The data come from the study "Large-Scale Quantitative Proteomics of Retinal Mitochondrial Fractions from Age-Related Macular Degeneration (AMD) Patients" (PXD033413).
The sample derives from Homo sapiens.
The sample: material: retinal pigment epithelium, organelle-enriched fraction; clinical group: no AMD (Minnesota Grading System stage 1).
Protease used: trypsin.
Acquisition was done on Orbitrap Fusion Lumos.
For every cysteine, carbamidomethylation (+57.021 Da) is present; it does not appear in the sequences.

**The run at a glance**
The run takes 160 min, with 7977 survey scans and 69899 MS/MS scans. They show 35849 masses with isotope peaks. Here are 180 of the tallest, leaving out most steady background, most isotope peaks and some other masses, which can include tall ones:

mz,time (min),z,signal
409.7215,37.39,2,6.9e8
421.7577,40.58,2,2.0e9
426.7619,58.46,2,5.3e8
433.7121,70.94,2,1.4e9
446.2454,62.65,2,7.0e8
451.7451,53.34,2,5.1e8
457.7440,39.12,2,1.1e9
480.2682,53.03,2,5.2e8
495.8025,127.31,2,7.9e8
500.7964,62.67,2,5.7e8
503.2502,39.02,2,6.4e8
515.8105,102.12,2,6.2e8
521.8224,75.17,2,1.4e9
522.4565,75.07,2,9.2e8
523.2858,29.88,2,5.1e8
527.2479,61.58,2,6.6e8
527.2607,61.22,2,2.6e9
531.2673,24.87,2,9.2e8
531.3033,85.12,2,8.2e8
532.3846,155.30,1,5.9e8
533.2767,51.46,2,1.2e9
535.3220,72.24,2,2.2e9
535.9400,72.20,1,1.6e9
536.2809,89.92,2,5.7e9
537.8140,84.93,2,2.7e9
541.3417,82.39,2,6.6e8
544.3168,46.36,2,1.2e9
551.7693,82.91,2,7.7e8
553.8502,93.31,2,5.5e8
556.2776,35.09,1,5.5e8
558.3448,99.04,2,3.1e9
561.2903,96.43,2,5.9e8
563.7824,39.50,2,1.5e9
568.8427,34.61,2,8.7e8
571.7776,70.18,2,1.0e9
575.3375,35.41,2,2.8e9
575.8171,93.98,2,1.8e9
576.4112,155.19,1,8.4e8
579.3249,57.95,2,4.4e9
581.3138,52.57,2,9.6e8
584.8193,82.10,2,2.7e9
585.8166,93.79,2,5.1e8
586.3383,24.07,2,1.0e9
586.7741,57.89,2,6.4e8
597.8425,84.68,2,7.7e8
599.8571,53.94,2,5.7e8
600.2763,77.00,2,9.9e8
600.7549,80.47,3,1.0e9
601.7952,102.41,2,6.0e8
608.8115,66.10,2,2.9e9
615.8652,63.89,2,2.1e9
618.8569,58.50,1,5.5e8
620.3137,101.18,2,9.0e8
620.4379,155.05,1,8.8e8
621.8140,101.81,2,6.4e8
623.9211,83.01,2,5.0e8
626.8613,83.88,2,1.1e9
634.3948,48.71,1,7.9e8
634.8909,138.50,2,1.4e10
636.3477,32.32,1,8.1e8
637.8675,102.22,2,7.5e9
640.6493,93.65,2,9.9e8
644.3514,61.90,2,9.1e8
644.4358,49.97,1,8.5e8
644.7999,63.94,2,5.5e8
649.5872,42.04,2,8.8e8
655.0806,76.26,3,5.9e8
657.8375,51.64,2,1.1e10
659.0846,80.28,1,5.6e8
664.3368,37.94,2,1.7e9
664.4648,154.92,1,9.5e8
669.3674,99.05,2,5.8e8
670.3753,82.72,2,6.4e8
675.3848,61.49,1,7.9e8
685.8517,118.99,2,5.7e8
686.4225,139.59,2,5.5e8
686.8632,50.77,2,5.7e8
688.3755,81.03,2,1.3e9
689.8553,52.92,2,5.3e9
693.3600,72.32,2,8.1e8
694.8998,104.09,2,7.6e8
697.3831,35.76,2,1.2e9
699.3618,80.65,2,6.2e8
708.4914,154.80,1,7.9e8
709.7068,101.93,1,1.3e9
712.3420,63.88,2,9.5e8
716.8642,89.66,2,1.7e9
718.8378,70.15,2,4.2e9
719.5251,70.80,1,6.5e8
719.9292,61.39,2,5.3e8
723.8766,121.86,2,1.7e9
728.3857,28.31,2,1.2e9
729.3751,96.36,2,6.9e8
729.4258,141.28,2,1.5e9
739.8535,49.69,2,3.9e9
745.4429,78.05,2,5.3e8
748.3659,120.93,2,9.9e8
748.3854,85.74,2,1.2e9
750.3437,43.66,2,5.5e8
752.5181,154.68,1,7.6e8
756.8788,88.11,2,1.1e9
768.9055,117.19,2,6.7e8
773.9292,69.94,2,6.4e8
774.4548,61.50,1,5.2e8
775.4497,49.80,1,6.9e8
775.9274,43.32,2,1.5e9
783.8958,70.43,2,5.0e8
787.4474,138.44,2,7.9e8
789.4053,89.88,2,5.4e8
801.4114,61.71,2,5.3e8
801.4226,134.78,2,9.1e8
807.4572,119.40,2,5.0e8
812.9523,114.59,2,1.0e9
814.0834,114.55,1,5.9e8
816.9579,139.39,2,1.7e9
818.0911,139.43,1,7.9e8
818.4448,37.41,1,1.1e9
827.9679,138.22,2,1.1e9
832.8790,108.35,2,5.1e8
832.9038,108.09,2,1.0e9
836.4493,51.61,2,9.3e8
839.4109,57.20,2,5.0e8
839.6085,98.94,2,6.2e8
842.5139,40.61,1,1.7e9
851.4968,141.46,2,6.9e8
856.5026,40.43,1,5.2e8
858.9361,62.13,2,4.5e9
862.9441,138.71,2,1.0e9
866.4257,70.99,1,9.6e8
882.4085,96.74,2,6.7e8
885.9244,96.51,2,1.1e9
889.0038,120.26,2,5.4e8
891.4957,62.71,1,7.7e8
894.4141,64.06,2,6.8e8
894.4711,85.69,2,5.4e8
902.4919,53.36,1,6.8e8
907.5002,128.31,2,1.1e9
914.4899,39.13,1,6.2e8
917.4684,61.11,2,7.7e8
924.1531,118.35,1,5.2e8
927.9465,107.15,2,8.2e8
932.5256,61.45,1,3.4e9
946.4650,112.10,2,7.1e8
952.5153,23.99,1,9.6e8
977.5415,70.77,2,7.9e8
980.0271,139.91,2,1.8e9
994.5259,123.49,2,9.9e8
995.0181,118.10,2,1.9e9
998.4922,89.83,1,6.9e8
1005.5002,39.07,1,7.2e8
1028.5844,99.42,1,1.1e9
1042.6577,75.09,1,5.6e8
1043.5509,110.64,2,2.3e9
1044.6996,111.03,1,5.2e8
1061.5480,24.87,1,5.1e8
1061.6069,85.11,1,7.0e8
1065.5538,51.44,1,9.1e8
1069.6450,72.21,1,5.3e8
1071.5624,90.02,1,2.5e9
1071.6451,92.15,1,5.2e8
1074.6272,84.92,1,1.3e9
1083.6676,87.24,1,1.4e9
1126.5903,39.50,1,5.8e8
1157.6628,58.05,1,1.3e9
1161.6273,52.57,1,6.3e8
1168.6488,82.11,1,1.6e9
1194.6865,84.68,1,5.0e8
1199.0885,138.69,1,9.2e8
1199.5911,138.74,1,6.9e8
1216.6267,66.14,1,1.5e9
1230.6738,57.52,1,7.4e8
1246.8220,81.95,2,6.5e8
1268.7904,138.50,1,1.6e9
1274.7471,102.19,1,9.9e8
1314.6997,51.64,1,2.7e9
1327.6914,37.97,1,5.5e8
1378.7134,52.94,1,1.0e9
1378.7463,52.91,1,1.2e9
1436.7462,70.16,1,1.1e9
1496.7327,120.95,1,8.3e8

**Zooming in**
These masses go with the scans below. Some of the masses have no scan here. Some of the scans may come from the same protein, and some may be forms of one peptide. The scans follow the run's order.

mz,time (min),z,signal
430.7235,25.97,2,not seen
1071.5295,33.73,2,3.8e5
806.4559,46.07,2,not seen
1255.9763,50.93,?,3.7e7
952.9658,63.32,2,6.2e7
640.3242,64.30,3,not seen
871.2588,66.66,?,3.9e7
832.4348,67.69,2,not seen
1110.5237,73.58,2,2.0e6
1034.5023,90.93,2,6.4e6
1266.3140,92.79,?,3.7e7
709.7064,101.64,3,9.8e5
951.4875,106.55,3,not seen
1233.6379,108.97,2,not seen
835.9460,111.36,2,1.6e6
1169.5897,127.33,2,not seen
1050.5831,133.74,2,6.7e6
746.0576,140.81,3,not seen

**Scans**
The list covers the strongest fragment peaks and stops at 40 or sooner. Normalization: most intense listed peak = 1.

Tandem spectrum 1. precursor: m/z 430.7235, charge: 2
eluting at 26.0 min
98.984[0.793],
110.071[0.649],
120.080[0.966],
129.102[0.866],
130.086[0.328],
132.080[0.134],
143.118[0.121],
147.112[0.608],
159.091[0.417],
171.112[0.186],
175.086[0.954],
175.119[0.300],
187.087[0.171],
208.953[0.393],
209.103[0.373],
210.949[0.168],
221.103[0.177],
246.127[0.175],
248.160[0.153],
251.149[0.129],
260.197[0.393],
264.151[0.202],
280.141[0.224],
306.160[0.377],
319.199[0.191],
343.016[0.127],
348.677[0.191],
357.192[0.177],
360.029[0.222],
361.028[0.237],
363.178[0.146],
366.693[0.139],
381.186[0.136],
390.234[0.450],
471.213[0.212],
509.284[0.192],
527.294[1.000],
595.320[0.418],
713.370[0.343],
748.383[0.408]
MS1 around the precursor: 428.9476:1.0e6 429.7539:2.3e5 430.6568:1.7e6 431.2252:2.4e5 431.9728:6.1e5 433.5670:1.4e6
Peak assignments: imm H (110.071), imm F (120.080), y1-H2O (129.102), y1-NH3 (130.086), y1 (147.112), imm W (159.091), internal HA (209.103), y2 (248.160), y5++ (264.151), internal HAA (280.141), a2 (306.160), y3 (319.199), y6-NH3++ (348.677), y6++ (357.192), internal HAAT (381.186), y4 (390.234), b3 (471.213), y5-H2O (509.284), y5 (527.294), y6 (713.370)
Call: FWHAATK - 0.99

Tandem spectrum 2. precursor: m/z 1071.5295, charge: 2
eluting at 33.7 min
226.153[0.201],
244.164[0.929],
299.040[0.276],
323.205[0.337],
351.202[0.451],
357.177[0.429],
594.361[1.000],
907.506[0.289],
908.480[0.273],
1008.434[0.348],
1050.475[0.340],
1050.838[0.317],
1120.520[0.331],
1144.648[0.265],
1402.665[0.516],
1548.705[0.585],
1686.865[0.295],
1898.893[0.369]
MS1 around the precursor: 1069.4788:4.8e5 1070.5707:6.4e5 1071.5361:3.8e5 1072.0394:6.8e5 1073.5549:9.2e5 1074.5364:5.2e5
Peak assignments: y2-H2O (226.153), y2 (244.164), internal PGPV (351.202), b3 (357.177), y6 (594.361), y10 (907.506), b10 (1120.520), y14 (1402.665), b15 (1548.705), b19 (1898.893)
Call: LENVGQVNEHDGGAQPGPVPK - 0.90

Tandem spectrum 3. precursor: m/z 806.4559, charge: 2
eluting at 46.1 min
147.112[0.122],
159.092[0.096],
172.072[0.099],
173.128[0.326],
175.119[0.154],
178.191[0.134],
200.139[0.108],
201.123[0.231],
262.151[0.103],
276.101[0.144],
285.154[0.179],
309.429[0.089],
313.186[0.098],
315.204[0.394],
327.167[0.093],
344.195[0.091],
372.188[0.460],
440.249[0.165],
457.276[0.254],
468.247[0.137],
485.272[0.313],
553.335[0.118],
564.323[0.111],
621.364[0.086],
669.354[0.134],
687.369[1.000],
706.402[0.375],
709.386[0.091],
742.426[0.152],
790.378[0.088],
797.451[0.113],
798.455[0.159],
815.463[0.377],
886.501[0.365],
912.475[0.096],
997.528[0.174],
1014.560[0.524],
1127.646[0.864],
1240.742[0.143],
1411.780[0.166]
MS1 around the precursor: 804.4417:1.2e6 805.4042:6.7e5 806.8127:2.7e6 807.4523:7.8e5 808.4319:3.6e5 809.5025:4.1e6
Peak assignments: y1 (147.112), internal GN (172.072), a2 (173.128), y2-H2O (200.139), b2 (201.123), internal LGN (285.154), internal LQA (313.186), y3 (315.204), a4 (344.195), b4 (372.188), a5 (457.276), b5-NH3 (468.247), b5 (485.272), y11++ (564.323), y7-H2O (669.354), y7 (687.369), y14++ (706.402), b7-NH3 (709.386), b8 (797.451), y8 (815.463), y9 (886.501), y10-NH3 (997.528), y10 (1014.560), y11 (1127.646), y12 (1240.742), y14 (1411.780)
Call: SLGNILQAKPTSSPAK - 0.99

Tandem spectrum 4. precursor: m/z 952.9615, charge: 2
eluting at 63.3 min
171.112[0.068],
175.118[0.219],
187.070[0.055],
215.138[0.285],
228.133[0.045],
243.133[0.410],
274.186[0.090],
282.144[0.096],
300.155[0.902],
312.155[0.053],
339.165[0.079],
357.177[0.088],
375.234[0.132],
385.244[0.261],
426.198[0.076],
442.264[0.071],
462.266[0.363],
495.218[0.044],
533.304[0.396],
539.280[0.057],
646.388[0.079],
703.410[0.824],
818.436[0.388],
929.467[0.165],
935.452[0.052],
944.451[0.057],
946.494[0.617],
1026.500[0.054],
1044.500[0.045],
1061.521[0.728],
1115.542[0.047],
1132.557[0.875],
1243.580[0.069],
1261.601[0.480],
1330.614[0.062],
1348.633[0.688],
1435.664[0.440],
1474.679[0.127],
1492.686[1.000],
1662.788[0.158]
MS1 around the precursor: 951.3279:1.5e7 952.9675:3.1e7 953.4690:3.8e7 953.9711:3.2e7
Peak assignments: internal GL (171.112), y1 (175.118), internal EG (187.070), a2 (215.138), internal GLG (228.133), b2 (243.133), y2 (274.186), b3-H2O (282.144), b3 (300.155), internal EGLG (357.177), y3 (375.234), y4 (462.266), y5 (533.304), b6-H2O (539.280), y6 (646.388), y7 (703.410), y8 (818.436), y9-NH3 (929.467), prec-NH3++ (944.451), y9 (946.494), y10-NH3 (1044.500), y10 (1061.521), y11-NH3 (1115.542), y11 (1132.557), y12-H2O (1243.580), y12 (1261.601), y13-H2O (1330.614), y13 (1348.633), y14 (1435.664), y15-H2O (1474.679), y15 (1492.686), y17 (1662.788)
Call: LEGLGSSEADQDGLASTVR - 0.99

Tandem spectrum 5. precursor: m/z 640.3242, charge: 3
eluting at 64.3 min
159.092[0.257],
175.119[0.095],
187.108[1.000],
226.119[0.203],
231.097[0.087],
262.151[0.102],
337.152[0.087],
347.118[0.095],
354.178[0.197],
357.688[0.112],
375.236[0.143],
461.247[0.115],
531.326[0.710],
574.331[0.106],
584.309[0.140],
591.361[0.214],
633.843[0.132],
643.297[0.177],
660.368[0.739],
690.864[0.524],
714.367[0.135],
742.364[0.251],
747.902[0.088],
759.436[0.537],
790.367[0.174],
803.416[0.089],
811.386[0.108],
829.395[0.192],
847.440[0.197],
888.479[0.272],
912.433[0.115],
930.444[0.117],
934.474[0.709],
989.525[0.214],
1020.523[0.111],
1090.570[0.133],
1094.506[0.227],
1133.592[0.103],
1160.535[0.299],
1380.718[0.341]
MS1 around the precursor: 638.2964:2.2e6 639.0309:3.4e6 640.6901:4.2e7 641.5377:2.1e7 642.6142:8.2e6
Peak assignments: imm W (159.092), y1 (175.119), internal VS (187.108), internal TE (231.097), y2 (262.151), y3 (375.236), y5 (531.326), b5 (643.297), y6 (660.368), a6 (714.367), b6 (742.364), y7 (759.436), b7-H2O (811.386), b7 (829.395), y8 (888.479), b8-H2O (912.433), b8 (930.444), y9 (989.525), y10 (1090.570), b10 (1160.535)
Call: WRGENVSTTEVEGVLSR - 0.99
Probably co-isolated: WCSWSLSQAR, charge 2, m/z 640.79; its peaks: b2 (347.118), y4 (461.247), y5 (574.331), y7 (847.440), y8 (934.474), y9 (1094.506)

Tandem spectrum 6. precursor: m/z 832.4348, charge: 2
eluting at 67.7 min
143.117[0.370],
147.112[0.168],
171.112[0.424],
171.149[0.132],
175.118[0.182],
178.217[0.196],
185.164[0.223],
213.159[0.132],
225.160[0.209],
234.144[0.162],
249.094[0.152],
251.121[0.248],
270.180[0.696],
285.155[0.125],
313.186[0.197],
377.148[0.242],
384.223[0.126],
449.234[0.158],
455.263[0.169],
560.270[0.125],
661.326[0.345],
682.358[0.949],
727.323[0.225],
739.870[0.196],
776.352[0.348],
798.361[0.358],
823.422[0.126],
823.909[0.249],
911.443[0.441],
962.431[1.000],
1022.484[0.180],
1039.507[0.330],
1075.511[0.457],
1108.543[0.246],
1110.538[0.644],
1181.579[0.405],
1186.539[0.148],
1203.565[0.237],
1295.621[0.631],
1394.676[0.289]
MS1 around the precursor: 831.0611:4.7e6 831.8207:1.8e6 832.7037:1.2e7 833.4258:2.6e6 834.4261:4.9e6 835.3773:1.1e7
Peak assignments: a2 (143.117), y1 (147.112), b2 (171.112), y2 (234.144), b3 (270.180), internal VNA (285.155), internal VVN (313.186), internal VVNA (384.223), y4 (449.234), y6 (727.323), y7 (798.361), prec-H2O++ (823.422), y8 (911.443), y9-NH3 (1022.484), y9 (1039.507), y10 (1110.538), y11 (1181.579), y12 (1295.621), y13 (1394.676)
Call: AVVVNAAQLAS(fo)YSQSK - 0.85; or another sequence or form - 0.15

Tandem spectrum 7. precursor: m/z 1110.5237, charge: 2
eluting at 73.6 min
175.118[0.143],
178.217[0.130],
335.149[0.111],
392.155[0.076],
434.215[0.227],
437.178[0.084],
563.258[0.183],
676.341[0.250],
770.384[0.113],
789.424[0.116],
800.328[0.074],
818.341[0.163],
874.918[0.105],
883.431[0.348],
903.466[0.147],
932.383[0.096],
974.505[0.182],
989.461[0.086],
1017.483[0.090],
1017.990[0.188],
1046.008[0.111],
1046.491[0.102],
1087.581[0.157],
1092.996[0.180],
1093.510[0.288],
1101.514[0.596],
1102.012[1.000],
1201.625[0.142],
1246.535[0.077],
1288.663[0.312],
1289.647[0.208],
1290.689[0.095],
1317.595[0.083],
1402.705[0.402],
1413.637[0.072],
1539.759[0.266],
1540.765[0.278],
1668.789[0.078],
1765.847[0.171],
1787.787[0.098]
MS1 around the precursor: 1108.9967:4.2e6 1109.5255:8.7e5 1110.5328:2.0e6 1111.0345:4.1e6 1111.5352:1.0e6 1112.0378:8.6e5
Peak assignments: y1 (175.118), y2 (335.149), y3 (434.215), b5-H2O (437.178), y4 (563.258), y5 (676.341), y13++ (770.384), y6 (789.424), b8-H2O (800.328), b8 (818.341), y15-NH3++ (874.918), y15++ (883.431), y7 (903.466), b9 (932.383), y8 (974.505), y18++ (1017.483), y18++ isotope (1017.990), y19++ (1046.008), y9 (1087.581), prec-H2O++ (1101.514), prec-NH3++ (1102.012), y10 (1201.625), b12 (1246.535), y11 (1288.663), y12 (1402.705), y13 (1539.759), y13 isotope (1540.765), y14 (1668.789), y15 (1765.847)
Call: EGGPNPEHNSNLANILEVCR - 0.99

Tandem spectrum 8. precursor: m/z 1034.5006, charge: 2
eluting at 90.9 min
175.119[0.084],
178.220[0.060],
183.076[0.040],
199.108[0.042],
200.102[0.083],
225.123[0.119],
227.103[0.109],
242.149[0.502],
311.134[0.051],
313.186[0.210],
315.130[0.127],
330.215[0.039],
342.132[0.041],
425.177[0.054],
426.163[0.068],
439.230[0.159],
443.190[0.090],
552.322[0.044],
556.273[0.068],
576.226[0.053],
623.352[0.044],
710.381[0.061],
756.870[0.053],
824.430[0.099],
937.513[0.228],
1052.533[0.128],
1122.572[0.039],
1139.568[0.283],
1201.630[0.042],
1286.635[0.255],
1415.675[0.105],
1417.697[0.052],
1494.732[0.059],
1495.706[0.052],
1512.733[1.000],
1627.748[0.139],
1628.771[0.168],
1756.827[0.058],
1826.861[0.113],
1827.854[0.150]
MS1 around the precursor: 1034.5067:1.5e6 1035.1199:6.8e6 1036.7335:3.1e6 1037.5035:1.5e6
Peak assignments: y1 (175.119), internal PE-CO (199.108), internal QA (200.102), b2-NH3 (225.123), internal PE (227.103), b2 (242.149), b3 (313.186), internal AQD (315.130), internal DPE (342.132), y3 (439.230), internal QAQD (443.190), y4 (552.322), b5 (556.273), internal PEFSD (576.226), y5 (623.352), y6 (710.381), y13++ (756.870), y7 (824.430), y8 (937.513), y9 (1052.533), y10 (1139.568), y11 (1286.635), y12 (1415.675), y13-H2O (1494.732), y13-NH3 (1495.706), y13 (1512.733), y14 (1627.748), y16 (1826.861), y16 isotope (1827.854)
Call: IQAQDPEFSDLNSAITYR - 0.99

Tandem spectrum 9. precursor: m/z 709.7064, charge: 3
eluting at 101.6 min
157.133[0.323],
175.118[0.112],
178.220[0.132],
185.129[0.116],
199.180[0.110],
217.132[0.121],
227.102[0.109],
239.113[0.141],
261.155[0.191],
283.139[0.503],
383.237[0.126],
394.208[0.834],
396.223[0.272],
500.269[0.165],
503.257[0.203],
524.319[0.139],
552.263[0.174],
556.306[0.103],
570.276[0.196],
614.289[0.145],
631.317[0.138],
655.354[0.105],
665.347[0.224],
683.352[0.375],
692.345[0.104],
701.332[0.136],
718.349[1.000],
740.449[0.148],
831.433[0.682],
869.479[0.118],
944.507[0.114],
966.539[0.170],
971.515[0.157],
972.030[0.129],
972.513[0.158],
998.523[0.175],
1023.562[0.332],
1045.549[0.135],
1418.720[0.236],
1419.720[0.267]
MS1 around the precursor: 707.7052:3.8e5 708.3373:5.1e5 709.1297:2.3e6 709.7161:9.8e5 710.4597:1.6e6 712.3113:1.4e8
Peak assignments: b2 (239.113), y3 (383.237), b5-H2O (552.263), b5 (570.276), a6 (655.354), b6-H2O (665.347), b6 (683.352), y6 (740.449), y7 (869.479), y8 (966.539), y9 (1023.562)
Call: HTVTMIPGD(-h2o)GIGPELMLHVK - 0.40; or another sequence or form - 0.60

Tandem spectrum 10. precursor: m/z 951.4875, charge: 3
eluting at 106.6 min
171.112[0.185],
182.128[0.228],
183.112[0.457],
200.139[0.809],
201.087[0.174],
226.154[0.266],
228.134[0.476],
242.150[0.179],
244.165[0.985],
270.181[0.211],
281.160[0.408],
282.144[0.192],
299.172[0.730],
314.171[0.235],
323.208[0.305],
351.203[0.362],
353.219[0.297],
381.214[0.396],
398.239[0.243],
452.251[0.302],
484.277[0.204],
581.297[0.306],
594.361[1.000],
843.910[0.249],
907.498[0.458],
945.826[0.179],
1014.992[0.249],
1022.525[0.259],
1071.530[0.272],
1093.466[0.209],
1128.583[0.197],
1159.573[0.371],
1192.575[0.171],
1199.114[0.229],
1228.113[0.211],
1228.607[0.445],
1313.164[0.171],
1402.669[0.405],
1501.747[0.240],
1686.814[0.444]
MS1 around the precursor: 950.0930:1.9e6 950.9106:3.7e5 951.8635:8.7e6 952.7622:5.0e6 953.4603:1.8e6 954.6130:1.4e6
Relative to scan 2, this peptide measures about 710.40 Da heavier. The peaks in common include scan 2's y2, y6, y10 and y14.
Peak assignments: internal VA (171.112), a2 (200.139), internal AE (201.087), y2-H2O (226.154), b2 (228.134), internal AVA (242.150), y2 (244.165), internal VAV (270.181), b3-H2O (281.160), b3-NH3 (282.144), b3 (299.172), internal AEL (314.171), internal PGPV (351.203), b4-NH3 (381.214), b4 (398.239), b5-NH3 (452.251), b6-NH3 (581.297), y6 (594.361), y17++ (843.910), y10 (907.498), y20++ (1014.992), y11 (1022.525), y21++ (1071.530), y12 (1159.573), y24++ (1228.113), y24++ isotope (1228.607), y26++ (1313.164), y14 (1402.669), y15 (1501.747), y17 (1686.814)
Call: QVAVAELLENVGQVNEHDGGAQPGPVPK - 0.99

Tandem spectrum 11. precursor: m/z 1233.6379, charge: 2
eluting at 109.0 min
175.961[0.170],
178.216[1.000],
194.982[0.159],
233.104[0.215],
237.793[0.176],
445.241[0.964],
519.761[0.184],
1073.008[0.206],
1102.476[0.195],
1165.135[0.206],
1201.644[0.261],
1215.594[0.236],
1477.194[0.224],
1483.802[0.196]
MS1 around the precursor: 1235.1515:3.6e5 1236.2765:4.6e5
Peak assignments: y4 (445.241), b11 (1201.644)
Call: KKLDSLGLCSVSCALEFIPNSK - 0.60; or another sequence or form - 0.40

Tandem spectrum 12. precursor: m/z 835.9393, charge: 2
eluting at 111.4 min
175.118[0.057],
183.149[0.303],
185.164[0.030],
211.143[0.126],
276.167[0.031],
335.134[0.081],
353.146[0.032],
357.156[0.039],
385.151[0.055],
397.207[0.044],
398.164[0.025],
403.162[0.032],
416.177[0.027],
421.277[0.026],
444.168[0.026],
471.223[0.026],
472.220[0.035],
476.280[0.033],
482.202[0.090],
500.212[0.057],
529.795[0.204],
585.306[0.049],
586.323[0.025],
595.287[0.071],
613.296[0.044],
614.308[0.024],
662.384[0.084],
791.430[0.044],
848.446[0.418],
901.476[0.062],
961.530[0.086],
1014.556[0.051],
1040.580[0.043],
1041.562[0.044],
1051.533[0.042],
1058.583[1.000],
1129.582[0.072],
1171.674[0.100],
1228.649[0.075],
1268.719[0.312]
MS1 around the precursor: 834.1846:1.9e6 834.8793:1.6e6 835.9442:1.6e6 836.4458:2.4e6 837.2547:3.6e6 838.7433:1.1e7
Peak assignments: y1 (175.118), internal PL-CO (183.149), internal PL (211.143), y2 (276.167), b4-H2O (385.151), internal PIGE (397.207), b4 (403.162), internal PLPI (421.277), a5 (472.220), y4 (476.280), b5-H2O (482.202), b5 (500.212), y10++ (529.795), a6 (585.306), b6-H2O (595.287), b6 (613.296), y6 (662.384), y7 (791.430), y8 (848.446), y9 (961.530), y10-H2O (1040.580), y10-NH3 (1041.562), y10 (1058.583), y11 (1171.674), y12 (1268.719)
Call: D(-h2o)GTFPLPIGESVTVTR - 0.60; or DGT(-h2o)FPLPIGESVTVTR - 0.25; or another sequence or form - 0.15
The site of the modification is ambiguous.

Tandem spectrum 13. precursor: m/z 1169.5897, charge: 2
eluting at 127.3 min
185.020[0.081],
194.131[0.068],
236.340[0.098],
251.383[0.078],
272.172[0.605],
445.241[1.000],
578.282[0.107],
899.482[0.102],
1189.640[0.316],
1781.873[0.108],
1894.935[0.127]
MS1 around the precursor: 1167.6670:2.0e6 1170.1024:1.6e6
Peak assignments: y4 (445.241), y16 (1781.873), y17 (1894.935)
Call: KLDSLGLCSVSCALEFIPNSK - 0.60; or another sequence or form - 0.40

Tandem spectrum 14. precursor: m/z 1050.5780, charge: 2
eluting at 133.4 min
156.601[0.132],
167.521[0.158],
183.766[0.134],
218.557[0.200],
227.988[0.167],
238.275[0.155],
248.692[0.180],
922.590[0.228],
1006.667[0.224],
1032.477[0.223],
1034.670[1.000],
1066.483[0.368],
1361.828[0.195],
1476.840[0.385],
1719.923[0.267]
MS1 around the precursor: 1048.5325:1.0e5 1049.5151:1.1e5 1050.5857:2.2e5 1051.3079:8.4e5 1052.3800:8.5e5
Peak assignments: a9 (1006.667), b9 (1034.670), y9 (1066.483), b12 (1361.828), b13 (1476.840), b15 (1719.923)
Call: RPILQSLLLPVMDQDYAK - 0.60; or another sequence or form - 0.40

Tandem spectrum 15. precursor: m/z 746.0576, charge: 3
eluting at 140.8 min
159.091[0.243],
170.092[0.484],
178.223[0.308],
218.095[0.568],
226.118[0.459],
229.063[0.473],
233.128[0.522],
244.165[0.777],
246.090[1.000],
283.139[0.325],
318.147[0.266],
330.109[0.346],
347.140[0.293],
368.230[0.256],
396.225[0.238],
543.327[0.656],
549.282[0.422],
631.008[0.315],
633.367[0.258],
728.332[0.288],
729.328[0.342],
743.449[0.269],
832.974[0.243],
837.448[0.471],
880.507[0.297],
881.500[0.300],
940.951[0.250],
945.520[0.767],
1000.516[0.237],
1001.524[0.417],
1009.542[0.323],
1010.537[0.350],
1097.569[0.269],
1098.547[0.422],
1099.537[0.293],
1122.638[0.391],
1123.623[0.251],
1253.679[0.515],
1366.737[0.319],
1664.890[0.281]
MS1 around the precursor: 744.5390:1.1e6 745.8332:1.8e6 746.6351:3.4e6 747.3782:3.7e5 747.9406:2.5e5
Peak assignments: imm W (159.091), a2 (218.095), internal PQ (226.118), b2-NH3 (229.063), b2 (246.090), internal PQG (283.139), b3-NH3 (330.109), b3 (347.140), internal PQGL (396.225), y4 (543.327), y6 (743.449), y14++ (832.974), y7 (880.507), y16++ (945.520), y8 (1009.542), y8 isotope (1010.537), y9 (1122.638), y10 (1253.679), y11 (1366.737), y14 (1664.890)
Call: NMTPQGLQIMIEHLSPWIK - 0.99

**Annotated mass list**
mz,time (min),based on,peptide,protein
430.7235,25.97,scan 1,FWHAATK,RER1
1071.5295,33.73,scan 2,LENVGQVNEHDGGAQPGPVPK,WFS1
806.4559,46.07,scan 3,SLGNILQAKPTSSPAK,TCOF1
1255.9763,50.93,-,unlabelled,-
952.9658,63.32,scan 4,LEGLGSSEADQDGLASTVR,CKAP4
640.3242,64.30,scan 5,WRGENVSTTEVEGVLSR,SLC27A1
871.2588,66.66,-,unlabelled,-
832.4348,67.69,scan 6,AVVVNAAQLAS(fo)YSQSK,SLC25A11
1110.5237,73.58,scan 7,EGGPNPEHNSNLANILEVCR,TACO1
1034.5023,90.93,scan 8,IQAQDPEFSDLNSAITYR,CDHR5
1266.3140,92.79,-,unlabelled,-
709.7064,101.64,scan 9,HTVTMIPGD(-h2o)GIGPELMLHVK (only a guess),"IDH3G, if the peptide is right"
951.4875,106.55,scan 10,QVAVAELLENVGQVNEHDGGAQPGPVPK,WFS1
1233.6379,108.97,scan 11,KKLDSLGLCSVSCALEFIPNSK (uncertain),"TACO1, if the peptide is right"
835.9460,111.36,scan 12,D(-h2o)GTFPLPIGESVTVTR (site uncertain),ICAM1
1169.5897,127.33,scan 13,KLDSLGLCSVSCALEFIPNSK (uncertain),"TACO1, if the peptide is right"
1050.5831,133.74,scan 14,RPILQSLLLPVMDQDYAK (uncertain),"EMC1, if the peptide is right"
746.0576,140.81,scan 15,NMTPQGLQIMIEHLSPWIK,MROH1

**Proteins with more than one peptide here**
- Scans 2 and 10: 2 peptides of Wolframin (WFS1, O76024). These scans cover residues 194-221 of its 890 residues.